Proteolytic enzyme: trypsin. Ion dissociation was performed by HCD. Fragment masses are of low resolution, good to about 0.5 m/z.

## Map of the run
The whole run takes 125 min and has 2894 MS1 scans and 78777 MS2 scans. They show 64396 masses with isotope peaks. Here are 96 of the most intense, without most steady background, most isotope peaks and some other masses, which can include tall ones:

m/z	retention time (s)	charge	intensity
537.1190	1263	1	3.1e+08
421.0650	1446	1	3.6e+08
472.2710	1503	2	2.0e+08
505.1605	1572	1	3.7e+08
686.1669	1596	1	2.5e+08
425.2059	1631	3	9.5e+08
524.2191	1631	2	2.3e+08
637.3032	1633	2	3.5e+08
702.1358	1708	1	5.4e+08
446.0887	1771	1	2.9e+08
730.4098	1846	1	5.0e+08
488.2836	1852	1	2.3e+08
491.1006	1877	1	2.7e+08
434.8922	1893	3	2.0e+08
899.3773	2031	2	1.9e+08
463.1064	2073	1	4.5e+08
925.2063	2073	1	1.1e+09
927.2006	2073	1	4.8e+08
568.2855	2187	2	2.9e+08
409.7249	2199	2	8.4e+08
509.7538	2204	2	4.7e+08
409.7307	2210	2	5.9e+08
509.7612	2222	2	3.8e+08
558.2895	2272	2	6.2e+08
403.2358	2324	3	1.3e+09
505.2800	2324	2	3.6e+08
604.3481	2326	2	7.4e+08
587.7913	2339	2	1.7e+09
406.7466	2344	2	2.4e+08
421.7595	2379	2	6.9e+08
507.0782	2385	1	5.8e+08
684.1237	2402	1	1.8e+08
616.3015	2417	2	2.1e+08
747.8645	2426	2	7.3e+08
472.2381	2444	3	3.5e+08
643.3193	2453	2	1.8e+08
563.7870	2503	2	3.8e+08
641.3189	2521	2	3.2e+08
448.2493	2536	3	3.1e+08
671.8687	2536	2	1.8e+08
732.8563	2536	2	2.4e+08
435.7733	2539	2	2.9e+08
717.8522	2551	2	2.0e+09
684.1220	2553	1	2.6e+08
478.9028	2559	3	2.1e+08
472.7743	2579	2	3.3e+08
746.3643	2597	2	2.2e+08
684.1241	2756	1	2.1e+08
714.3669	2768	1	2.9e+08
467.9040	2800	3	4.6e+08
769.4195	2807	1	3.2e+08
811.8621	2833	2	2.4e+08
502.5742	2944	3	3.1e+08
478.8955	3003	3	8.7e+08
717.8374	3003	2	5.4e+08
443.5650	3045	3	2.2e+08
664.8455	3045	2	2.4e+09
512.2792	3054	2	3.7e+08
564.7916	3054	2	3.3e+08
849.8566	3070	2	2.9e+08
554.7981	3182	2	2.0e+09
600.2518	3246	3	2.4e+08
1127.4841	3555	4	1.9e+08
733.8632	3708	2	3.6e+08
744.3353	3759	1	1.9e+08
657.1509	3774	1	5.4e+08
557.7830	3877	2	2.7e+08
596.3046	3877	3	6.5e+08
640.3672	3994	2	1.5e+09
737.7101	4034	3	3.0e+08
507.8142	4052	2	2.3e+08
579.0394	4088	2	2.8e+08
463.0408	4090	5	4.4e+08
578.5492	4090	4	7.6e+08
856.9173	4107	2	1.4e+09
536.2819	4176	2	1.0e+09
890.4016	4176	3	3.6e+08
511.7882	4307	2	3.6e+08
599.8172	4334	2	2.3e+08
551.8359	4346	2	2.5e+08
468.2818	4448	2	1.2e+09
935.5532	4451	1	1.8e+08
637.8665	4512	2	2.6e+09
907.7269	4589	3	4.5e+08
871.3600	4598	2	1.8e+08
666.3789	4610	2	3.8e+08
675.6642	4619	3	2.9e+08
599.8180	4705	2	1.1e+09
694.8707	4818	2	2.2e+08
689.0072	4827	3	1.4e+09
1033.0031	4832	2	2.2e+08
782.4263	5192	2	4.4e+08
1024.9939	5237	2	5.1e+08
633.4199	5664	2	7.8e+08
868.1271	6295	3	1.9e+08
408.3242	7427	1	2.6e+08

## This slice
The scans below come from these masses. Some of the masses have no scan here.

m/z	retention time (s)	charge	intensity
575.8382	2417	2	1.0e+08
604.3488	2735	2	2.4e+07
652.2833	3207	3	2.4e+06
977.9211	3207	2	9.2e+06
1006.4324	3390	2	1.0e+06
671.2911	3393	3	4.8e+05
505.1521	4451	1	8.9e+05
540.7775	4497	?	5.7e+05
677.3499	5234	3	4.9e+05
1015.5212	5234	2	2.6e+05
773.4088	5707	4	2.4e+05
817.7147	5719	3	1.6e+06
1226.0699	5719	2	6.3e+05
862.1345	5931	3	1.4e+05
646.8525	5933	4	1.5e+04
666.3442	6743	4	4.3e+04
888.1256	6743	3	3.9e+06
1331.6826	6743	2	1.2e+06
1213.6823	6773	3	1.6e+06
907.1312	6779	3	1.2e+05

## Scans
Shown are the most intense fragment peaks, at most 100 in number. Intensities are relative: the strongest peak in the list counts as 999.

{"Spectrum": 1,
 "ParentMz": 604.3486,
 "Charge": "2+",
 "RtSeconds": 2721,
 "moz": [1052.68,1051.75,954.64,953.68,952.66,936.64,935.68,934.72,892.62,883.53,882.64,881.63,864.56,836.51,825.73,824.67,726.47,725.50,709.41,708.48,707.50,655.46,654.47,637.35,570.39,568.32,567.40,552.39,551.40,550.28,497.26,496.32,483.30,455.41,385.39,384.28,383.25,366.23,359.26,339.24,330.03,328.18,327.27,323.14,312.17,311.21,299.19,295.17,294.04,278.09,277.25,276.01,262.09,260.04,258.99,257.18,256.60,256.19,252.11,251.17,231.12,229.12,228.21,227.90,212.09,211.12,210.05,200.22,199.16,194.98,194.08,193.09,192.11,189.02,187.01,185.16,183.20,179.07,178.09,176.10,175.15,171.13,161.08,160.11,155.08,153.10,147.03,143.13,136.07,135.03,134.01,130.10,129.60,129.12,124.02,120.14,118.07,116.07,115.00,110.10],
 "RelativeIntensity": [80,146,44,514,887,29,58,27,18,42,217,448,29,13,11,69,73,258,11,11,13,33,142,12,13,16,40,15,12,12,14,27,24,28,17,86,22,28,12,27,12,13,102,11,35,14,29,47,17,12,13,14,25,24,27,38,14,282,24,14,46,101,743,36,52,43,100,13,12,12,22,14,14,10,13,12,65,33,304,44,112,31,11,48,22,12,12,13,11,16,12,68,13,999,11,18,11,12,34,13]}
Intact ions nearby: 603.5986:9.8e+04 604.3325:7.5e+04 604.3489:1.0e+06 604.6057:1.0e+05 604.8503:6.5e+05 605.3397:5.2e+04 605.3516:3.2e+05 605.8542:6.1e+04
Candidate sequences:
* [+57.0215]-VVAGVASALAHR | 0.80
* another sequence or form | 0.20
Peak assignments: 175.15 y1 | 312.17 y2 | 383.25 y3 | 496.32 y4 | 567.40 y5 | 654.47 y6 | 725.50 y7 | 824.67 y8 | 881.63 y9 | 952.66 y10 | 1051.75 y11 | 256.19 b2 | 327.27 b3 | 384.28 b4 | 483.30 b5 | 295.17 y2-17 | 864.56 y9-17 | 935.68 y10-17 | 129.12 a1 | 228.21 a2 | 455.41 a5 | 385.39 b4 13C | 568.32 y5 13C | 655.46 y6 13C | 726.47 y7 13C | 825.73 y8 13C | 882.64 y9 13C | 936.64 y10-17 13C | 953.68 y10 13C | 1052.68 y11 13C

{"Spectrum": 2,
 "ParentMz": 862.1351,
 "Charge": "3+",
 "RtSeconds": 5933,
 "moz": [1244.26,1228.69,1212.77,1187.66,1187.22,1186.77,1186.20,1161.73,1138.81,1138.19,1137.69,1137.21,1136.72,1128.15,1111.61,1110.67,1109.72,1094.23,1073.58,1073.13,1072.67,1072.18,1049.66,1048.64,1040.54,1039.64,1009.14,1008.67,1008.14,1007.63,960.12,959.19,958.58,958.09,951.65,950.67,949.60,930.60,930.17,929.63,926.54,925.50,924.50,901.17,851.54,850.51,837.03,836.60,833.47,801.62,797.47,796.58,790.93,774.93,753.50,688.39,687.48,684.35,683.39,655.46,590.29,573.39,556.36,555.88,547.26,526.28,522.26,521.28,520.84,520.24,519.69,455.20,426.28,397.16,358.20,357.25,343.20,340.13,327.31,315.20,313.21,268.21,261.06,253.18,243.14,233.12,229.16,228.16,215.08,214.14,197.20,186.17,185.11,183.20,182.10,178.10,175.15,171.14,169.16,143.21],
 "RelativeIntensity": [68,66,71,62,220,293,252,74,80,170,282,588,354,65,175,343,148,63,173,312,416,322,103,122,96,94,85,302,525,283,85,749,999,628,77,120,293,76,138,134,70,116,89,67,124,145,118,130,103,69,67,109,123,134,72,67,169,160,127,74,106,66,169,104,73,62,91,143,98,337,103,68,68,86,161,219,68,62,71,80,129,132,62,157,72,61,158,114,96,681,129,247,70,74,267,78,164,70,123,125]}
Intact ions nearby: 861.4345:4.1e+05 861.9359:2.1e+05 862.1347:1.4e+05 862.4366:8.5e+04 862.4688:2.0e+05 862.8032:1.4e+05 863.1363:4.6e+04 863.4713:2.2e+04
Candidate sequences:
* VNVEEVGGEALGRLLVVYPWTQR | 0.99
Peak assignments: 175.15 y1 | 590.29 y4 | 687.48 y5 | 850.51 y6 | 1048.64 y8 | 1161.73 y9 | 836.60 y14^2 | 901.17 y15^2 | 929.63 y16^2 | 958.09 y17^2 | 1007.63 y18^2 | 1072.18 y19^2 | 1136.72 y20^2 | 1186.20 y21^2 | 214.14 b2 | 313.21 b3 | 833.47 y6-17 | 186.17 a2 | 949.60 y7 or b18^2 | 688.39 y5 13C | 1049.66 y8 13C

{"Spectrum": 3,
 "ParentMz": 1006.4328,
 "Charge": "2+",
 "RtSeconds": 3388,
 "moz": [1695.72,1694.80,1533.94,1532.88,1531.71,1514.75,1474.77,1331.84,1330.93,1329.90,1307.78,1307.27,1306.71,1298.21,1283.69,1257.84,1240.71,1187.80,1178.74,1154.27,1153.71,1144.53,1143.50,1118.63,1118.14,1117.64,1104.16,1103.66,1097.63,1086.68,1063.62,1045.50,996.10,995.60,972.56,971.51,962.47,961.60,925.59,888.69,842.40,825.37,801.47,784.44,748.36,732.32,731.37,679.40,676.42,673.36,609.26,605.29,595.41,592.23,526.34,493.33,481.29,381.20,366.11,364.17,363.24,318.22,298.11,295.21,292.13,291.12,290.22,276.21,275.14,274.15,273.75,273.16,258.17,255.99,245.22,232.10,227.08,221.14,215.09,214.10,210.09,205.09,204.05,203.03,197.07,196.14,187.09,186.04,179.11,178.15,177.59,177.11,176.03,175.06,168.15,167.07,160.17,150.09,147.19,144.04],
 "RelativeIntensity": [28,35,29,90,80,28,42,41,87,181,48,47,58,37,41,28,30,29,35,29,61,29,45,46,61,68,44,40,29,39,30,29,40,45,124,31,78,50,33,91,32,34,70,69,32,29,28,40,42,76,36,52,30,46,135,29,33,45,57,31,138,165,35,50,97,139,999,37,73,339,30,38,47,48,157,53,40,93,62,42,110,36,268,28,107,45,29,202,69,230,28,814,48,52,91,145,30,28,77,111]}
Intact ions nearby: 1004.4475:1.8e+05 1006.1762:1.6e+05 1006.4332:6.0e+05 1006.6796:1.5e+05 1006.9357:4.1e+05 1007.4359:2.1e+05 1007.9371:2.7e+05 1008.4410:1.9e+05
Candidate sequences:
* [+57.0215]-FIYGGC[+57.0215]NGNGNQFYSEK | 0.85
* another sequence or form | 0.15
Peak assignments: 147.19 y1 | 276.21 y2 | 363.24 y3 | 526.34 y4 | 673.36 y5 | 801.47 y6 | 972.56 y8 | 1086.68 y9 | 1143.50 y10 | 1474.77 y13 | 1531.71 y14 | 1694.80 y15 | 318.22 b2 | 481.29 b3 | 595.41 b5 | 1097.63 b10 | 258.17 y2-18 | 784.44 y6-17 | 1514.75 y14-17 | 177.11 a1 | 290.22 a2 | 364.17 y3 13C | 1144.53 y10 13C | 1532.88 y14 13C | 1695.72 y15 13C

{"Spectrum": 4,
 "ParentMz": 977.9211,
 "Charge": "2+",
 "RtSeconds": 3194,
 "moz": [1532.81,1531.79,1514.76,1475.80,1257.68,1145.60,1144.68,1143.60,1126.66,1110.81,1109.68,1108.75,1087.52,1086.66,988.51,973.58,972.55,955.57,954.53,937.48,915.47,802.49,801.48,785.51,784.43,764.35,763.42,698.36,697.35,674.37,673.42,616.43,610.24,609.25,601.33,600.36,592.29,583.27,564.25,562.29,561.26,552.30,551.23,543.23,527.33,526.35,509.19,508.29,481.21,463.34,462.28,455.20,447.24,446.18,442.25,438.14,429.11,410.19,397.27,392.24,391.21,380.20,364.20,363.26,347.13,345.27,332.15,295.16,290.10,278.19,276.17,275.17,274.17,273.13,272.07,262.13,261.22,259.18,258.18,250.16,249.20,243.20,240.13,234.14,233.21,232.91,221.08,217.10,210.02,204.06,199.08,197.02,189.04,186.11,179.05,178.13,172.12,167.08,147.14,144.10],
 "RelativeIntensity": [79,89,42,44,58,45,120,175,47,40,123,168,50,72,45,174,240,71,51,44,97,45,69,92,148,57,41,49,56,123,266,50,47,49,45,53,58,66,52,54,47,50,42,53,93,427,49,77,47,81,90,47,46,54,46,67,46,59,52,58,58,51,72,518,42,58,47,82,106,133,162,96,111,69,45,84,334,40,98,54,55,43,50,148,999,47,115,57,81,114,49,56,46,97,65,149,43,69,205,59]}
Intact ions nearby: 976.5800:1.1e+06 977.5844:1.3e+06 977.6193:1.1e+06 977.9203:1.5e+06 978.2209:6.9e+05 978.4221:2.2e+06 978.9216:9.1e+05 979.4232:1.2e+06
Relative to scan 3, the neutral mass is about 57.02 Da lighter. The peaks in common include scan 3's y3, y4, y5, y6, y8, y9, y10 and y14. Moved by the same mass: scan 3's b2 to 261.22.
Candidate sequences:
* FIYGGC[+57.0215]NGNGNQFYSEK | 0.99
Peak assignments: 147.14 y1 | 276.17 y2 | 363.26 y3 | 526.35 y4 | 673.42 y5 | 801.48 y6 | 915.47 y7 | 972.55 y8 | 1086.66 y9 | 1143.60 y10 | 1257.68 y11 | 1531.79 y14 | 261.22 b2 | 481.21 b4 | 698.36 b6 | 258.18 y2-18 | 345.27 y3-18 | 508.29 y4-18 | 954.53 y8-18 | 243.20 b2-18 | 233.21 a2 | 784.43 a7 or y6-17 | 364.20 y3 13C | 527.33 y4 13C | 674.37 y5 13C | 802.49 y6 13C | 973.58 y8 13C | 1087.52 y9 13C | 1144.68 y10 13C | 1532.81 y14 13C

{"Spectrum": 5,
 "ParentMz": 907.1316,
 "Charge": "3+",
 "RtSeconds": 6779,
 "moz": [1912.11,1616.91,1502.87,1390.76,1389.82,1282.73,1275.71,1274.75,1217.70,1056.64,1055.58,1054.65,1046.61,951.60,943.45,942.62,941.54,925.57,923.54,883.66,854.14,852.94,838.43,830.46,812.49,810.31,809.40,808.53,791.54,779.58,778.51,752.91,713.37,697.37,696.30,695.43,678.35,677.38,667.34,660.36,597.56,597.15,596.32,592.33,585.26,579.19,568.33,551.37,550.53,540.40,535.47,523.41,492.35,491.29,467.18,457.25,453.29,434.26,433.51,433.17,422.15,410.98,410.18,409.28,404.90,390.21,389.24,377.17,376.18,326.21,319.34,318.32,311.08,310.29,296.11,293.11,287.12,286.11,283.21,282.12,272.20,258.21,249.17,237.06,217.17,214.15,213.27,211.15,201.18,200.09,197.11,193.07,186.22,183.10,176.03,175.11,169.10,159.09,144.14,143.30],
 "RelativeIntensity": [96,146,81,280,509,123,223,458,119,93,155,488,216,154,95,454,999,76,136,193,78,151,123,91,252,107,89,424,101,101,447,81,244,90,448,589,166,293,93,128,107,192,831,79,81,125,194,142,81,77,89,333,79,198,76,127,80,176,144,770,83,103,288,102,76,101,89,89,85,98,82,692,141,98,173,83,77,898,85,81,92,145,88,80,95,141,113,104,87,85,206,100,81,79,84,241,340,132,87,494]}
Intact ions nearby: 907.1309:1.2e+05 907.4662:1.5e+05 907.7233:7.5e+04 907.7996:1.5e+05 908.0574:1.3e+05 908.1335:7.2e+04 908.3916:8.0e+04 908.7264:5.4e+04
Candidate sequences:
* [+57.0215]-LDFYVLPVVNIDGYIYTWTTNR | 0.70
* another sequence or form | 0.30
Peak assignments: 175.11 y1 | 390.21 y3 | 491.29 y4 | 677.38 y5 | 778.51 y6 | 941.54 y7 | 1054.65 y8 | 1274.75 y10 | 1389.82 y11 | 1616.91 y13 | 1912.11 y16 | 286.11 b2 | 433.17 b3 | 596.32 b4 | 808.53 b6 | 404.90 b6^2 | 453.29 b7^2 | 272.20 y2-17 | 660.36 y5-17 | 923.54 y7-18 | 143.30 a1 | 258.21 a2 | 568.33 a4 | 695.43 b5 or y11^2 | 1217.70 y9 or b10 | 1502.87 b13 or y12 | 159.09 imm. W | 492.35 y4 13C | 597.15 b4 13C | 678.35 y5 13C | 779.58 y6 13C | 809.40 b6 13C | 942.62 y7 13C | 1055.58 y8 13C | 1275.71 y10 13C | 1390.76 y11 13C

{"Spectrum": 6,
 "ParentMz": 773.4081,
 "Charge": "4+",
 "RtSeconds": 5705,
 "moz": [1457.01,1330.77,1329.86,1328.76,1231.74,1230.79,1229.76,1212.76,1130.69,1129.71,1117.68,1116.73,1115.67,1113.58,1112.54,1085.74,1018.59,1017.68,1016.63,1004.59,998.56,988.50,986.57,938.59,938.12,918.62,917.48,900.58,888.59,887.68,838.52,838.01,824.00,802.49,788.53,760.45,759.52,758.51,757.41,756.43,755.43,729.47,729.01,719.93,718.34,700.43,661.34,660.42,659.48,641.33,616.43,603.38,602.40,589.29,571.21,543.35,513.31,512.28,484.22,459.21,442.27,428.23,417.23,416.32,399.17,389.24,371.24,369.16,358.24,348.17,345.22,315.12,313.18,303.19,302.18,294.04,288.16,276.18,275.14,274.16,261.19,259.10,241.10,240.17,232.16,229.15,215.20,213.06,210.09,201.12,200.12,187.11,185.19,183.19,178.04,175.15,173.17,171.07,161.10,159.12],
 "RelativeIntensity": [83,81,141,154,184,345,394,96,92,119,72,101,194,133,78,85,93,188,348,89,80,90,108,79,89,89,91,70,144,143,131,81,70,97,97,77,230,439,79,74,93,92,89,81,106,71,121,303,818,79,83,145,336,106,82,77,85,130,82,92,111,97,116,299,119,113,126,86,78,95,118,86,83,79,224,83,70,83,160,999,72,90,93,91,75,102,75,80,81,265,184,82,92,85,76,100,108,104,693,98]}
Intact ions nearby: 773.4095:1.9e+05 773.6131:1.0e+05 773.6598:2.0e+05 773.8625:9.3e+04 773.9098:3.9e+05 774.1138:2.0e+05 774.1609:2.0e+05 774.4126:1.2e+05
Candidate sequences:
* [+43.0058]-MLTAEEKASVISLFAKVNVEEVGGEALGR | 0.80
* another sequence or form | 0.20
Peak assignments: 232.16 y2 | 345.22 y3 | 173.17 y3^2 | 416.32 y4 | 602.40 y6 | 659.48 y7 | 758.51 y8 | 887.68 y9 | 1016.63 y10 | 1115.67 y11 | 1229.76 y12 | 1328.76 y13 | 1457.01 y14 | 729.01 y14^2 | 838.01 y16^2 | 938.12 y18^2 | 288.16 b2 | 389.24 b3 | 589.29 b5 | 718.34 b6 | 917.48 b8 | 1004.59 b9 | 215.20 y2-17 | 641.33 y7-18 | 998.56 y10-18 | 371.24 b3-18 | 442.27 b4-18 | 700.43 b6-18 | 900.58 b8-17 | 986.57 b9-18 | 175.15 b1 or y1 | 417.23 y4 13C | 603.38 y6 13C | 660.42 y7 13C | 759.52 y8 13C | 1017.68 y10 13C | 1116.73 y11 13C | 1230.79 y12 13C | 1329.86 y13 13C

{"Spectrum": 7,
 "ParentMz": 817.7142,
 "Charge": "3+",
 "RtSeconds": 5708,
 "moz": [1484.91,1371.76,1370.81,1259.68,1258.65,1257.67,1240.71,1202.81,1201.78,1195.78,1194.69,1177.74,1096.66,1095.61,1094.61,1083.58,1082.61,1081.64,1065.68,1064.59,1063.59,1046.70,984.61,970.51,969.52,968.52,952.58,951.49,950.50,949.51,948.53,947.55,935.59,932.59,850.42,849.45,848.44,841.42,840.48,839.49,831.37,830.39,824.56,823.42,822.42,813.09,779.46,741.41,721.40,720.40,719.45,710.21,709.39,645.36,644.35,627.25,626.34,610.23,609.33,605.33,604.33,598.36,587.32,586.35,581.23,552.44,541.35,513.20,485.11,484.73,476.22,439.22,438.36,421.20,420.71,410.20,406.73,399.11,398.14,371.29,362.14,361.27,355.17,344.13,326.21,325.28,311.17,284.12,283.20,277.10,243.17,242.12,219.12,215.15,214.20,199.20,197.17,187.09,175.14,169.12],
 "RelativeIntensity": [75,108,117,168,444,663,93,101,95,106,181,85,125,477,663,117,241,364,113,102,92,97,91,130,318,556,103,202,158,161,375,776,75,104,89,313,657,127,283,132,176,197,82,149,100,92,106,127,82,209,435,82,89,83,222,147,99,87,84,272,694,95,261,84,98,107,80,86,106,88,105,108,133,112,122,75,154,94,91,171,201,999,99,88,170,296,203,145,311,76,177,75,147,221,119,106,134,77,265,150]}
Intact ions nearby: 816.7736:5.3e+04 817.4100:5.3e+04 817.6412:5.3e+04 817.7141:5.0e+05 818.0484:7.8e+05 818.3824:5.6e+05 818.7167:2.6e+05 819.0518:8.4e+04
Candidate sequences:
* LEGDDNPVQLIYFVEDQDGER | 0.99
Peak assignments: 175.14 y1 | 361.27 y3 | 476.22 y4 | 604.33 y5 | 719.45 y6 | 848.44 y7 | 947.55 y8 | 1094.61 y9 | 1257.67 y10 | 1370.81 y11 | 243.17 b2 | 644.35 b6 | 741.41 b7 | 840.48 b8 | 968.52 b9 | 1081.64 b10 | 541.35 b10^2 | 1194.69 b11 | 586.35 y5-18 | 587.32 y5-17 | 830.39 y7-18 | 626.34 b6-18 | 822.42 b8-18 | 823.42 b8-17 | 951.49 b9-17 | 1063.59 b10-18 | 1065.68 b19-18^2 | 215.15 a2 | 362.14 y3 13C | 605.33 y5 13C | 645.36 b6 13C | 720.40 y6 13C | 824.56 b8-17 13C | 841.42 b8 13C | 849.45 y7 13C | 948.53 y8 13C | 952.58 b9-17 13C | 969.52 b9 13C | 1082.61 b10 13C | 1095.61 y9 13C | 1195.78 b11 13C | 1258.65 y10 13C | 1371.76 y11 13C

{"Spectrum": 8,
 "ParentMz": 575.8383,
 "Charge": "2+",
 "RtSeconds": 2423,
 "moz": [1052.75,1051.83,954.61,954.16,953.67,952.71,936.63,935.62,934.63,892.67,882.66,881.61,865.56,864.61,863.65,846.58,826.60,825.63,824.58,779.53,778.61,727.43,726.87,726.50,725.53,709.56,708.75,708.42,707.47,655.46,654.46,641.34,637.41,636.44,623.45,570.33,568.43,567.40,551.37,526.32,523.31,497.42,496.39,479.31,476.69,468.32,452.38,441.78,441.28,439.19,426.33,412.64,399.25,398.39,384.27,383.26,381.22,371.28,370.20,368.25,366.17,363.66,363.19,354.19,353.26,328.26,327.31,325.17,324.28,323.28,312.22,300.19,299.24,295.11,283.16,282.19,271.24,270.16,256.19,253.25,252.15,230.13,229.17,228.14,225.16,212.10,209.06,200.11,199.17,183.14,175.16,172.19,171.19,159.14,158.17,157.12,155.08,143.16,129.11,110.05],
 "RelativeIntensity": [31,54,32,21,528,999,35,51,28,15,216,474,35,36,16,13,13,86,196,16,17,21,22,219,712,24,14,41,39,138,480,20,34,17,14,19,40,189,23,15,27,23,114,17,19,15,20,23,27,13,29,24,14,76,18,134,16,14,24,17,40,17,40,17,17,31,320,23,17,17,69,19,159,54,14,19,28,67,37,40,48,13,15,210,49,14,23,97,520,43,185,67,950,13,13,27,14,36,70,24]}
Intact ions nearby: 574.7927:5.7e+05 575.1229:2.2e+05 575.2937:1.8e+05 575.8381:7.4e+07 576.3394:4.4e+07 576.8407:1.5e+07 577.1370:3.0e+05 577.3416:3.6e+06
Candidate sequences:
* VVAGVASALAHR | 0.99
Peak assignments: 175.16 y1 | 312.22 y2 | 383.26 y3 | 496.39 y4 | 567.40 y5 | 654.46 y6 | 725.53 y7 | 824.58 y8 | 881.61 y9 | 441.28 y9^2 | 952.71 y10 | 1051.83 y11 | 199.17 b2 | 270.16 b3 | 327.31 b4 | 426.33 b5 | 497.42 b6 | 655.46 b8 | 157.12 y1-18 | 366.17 y3-17 | 707.47 y7-18 | 708.42 y7-17 | 864.61 y9-17 | 934.63 y10-18 | 935.62 y10-17 | 252.15 b3-18 | 171.19 a2 | 299.24 a4 | 398.39 a5 | 110.05 imm. H | 384.27 y3 13C | 568.43 y5 13C | 726.50 y7 13C | 825.63 y8 13C | 882.66 y9 13C | 936.63 y10-17 13C | 953.67 y10 13C | 1052.75 y11 13C

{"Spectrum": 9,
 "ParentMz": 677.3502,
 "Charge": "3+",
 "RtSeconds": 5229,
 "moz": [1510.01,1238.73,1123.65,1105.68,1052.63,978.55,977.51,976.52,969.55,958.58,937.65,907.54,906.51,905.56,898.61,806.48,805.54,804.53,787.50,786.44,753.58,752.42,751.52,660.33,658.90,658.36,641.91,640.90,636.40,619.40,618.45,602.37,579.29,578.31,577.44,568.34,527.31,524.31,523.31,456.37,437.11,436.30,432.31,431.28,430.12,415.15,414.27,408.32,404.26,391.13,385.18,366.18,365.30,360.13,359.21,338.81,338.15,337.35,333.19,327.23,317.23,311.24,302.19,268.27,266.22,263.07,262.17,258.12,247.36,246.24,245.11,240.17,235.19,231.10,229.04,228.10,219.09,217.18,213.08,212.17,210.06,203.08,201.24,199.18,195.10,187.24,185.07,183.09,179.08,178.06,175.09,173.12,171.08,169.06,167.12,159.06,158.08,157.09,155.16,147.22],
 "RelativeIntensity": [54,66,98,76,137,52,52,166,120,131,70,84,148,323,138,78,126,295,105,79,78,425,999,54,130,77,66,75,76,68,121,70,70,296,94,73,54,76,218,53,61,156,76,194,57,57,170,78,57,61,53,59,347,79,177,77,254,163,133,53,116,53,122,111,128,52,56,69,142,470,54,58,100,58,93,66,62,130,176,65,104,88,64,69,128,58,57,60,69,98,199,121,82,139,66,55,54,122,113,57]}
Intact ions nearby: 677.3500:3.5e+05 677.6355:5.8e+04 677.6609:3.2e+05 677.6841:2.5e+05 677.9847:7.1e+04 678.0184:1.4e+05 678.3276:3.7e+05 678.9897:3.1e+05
Candidate sequences:
* GVPPAVASLDFATEPFNAAR | 0.99
Peak assignments: 175.09 y1 | 246.24 y2 | 317.23 y3 | 431.28 y4 | 578.31 y5 | 338.15 y6^2 | 804.53 y7 | 905.56 y8 | 976.52 y9 | 1123.65 y10 | 1238.73 y11 | 937.65 y18^2 | 157.09 b2 | 414.27 y4-17 | 658.36 y6-17 | 786.44 y7-18 | 787.50 y7-17 | 958.58 y9-18 | 333.19 b4-18 | 404.26 b5-18 | 415.15 y4-17 13C | 432.31 y4 13C | 579.29 y5 13C | 805.54 y7 13C | 906.51 y8 13C | 977.51 y9 13C

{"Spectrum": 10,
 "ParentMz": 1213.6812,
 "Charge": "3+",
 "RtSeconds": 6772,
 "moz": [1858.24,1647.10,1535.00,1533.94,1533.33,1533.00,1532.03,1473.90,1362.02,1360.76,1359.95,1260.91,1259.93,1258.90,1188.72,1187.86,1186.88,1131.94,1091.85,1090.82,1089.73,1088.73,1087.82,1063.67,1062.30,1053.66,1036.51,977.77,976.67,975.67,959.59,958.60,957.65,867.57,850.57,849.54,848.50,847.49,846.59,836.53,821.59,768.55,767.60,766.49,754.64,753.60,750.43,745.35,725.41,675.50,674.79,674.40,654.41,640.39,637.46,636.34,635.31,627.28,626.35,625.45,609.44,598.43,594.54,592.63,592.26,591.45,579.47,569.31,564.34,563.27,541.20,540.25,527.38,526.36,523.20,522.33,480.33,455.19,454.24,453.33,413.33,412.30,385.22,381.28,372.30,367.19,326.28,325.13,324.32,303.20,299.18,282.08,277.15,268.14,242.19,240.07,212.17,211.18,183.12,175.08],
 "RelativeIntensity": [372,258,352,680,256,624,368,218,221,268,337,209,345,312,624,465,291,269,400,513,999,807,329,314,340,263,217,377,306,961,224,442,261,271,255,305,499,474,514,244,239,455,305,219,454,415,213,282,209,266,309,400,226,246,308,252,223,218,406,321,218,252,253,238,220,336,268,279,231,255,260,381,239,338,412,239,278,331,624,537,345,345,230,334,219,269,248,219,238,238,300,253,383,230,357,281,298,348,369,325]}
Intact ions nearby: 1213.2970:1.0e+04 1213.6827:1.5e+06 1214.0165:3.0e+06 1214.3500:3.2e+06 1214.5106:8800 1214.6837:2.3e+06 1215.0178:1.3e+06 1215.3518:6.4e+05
Candidate sequences:
* LLDAQLATGGIVDPRLGFHLPLEVAYQRGYLNK at M+1 | 0.50
* LGLQLVELPPEESLPLGPLLGDTAVIQGDTALITR | 0.15
* LLDAQLATGGIVDPRLGFHLPLEVAYQ[+0.9840]RGYLNK | 0.05
* another sequence or form | 0.30
Peak assignments (best match): 594.54 y5 | 750.43 y6 | 413.33 b4 | 654.41 b6 | 725.41 b7 | 1053.66 b11 | 324.32 b3-18 | 636.34 b6-18 | 385.22 a4

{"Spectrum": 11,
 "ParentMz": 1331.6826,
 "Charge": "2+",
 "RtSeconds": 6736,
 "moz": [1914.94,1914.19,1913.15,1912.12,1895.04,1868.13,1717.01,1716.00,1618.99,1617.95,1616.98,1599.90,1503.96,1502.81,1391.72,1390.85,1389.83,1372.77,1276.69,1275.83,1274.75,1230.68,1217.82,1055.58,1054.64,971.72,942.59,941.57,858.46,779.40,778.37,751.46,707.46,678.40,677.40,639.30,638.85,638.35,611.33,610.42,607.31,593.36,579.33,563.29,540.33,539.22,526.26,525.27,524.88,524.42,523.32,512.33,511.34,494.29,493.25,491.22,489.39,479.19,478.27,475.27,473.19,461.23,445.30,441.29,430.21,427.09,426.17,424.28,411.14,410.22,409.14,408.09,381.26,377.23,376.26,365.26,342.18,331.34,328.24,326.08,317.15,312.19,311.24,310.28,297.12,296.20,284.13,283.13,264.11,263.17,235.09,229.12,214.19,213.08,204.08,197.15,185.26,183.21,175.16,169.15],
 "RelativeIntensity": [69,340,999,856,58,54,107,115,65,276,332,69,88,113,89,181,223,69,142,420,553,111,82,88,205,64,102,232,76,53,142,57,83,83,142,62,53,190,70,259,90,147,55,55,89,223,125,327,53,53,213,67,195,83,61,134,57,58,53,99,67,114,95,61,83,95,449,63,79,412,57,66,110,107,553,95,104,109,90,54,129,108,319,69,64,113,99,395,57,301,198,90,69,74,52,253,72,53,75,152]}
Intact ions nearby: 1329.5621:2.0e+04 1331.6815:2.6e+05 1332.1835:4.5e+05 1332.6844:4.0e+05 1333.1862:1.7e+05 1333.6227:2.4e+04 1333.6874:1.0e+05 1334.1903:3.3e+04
Candidate sequences:
* LDFYVLPVVNIDGYIYTWTTNR | 0.99
Peak assignments: 175.16 y1 | 491.22 y4 | 677.40 y5 | 778.37 y6 | 941.57 y7 | 1054.64 y8 | 1274.75 y10 | 1389.83 y11 | 1502.81 y12 | 1616.98 y13 | 1716.00 y14 | 858.46 y14^2 | 1912.12 y16 | 229.12 b2 | 376.26 b3 | 539.22 b4 | 638.35 b5 | 751.46 b6 | 1372.77 y11-17 | 1599.90 y13-17 | 1895.04 y16-17 | 1868.13 b16-17 | 511.34 a4 | 610.42 a5 | 1217.82 y9 or y20^2 | 377.23 b3 13C | 540.33 b4 13C | 779.40 y6 13C | 942.59 y7 13C | 1055.58 y8 13C | 1275.83 y10 13C | 1390.85 y11 13C | 1503.96 y12 13C | 1617.95 y13 13C | 1717.01 y14 13C | 1913.15 y16 13C

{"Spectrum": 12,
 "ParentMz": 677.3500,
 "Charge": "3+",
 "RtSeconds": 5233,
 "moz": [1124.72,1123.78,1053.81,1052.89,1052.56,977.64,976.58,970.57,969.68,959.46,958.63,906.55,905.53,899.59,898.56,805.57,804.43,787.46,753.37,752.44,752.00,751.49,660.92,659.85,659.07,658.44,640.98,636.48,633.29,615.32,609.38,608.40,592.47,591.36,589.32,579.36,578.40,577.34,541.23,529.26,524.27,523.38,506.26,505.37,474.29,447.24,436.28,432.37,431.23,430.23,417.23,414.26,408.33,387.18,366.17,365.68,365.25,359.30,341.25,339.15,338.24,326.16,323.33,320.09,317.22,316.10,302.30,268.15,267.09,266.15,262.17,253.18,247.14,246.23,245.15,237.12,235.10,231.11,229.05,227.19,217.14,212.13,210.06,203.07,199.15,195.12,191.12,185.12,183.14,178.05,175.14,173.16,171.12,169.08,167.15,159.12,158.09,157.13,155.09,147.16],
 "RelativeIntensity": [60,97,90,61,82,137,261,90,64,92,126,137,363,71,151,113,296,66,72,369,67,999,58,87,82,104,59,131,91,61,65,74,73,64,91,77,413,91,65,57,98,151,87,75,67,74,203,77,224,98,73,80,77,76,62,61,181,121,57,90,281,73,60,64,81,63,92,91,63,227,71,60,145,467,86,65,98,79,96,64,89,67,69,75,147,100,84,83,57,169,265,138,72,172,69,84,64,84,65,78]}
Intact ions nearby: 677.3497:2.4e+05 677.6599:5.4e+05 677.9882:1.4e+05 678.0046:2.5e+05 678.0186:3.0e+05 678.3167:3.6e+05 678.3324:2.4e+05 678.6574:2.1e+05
The same precursor as scan 9 and at about the same time. Shared peaks include that scan's y2, y3, y4, y5, y6^2, y7, y8 and y9.
Candidate sequences:
* GVPPAVASLDFATEPFNAAR | 0.99
Peak assignments: 175.14 y1 | 246.23 y2 | 317.22 y3 | 159.12 y3^2 | 431.23 y4 | 578.40 y5 | 338.24 y6^2 | 804.43 y7 | 905.53 y8 | 976.58 y9 | 157.13 b2 | 592.47 b7 | 414.26 y4-17 | 658.44 y6-17 | 787.46 y7-17 | 432.37 y4 13C | 579.36 y5 13C | 805.57 y7 13C | 906.55 y8 13C | 977.64 y9 13C

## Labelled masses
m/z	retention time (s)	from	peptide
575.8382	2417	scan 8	VVAGVASALAHR
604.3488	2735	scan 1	[+57.0215]-VVAGVASALAHR (uncertain)
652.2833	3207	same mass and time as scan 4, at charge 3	FIYGGC[+57.0215]NGNGNQFYSEK
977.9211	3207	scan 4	FIYGGC[+57.0215]NGNGNQFYSEK
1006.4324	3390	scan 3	[+57.0215]-FIYGGC[+57.0215]NGNGNQFYSEK
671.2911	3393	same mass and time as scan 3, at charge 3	[+57.0215]-FIYGGC[+57.0215]NGNGNQFYSEK
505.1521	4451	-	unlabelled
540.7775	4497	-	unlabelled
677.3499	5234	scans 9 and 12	GVPPAVASLDFATEPFNAAR
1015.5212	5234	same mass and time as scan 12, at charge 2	GVPPAVASLDFATEPFNAAR
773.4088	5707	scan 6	[+43.0058]-MLTAEEKASVISLFAKVNVEEVGGEALGR (uncertain)
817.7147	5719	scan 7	LEGDDNPVQLIYFVEDQDGER
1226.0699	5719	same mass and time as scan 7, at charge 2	LEGDDNPVQLIYFVEDQDGER
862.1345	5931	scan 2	VNVEEVGGEALGRLLVVYPWTQR
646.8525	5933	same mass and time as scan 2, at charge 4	VNVEEVGGEALGRLLVVYPWTQR
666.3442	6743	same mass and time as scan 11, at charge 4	LDFYVLPVVNIDGYIYTWTTNR
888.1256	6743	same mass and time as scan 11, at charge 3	LDFYVLPVVNIDGYIYTWTTNR
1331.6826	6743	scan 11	LDFYVLPVVNIDGYIYTWTTNR
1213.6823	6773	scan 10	LLDAQLATGGIVDPRLGFHLPLEVAYQRGYLNK at M+1 (uncertain)
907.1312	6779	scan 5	[+57.0215]-LDFYVLPVVNIDGYIYTWTTNR (uncertain)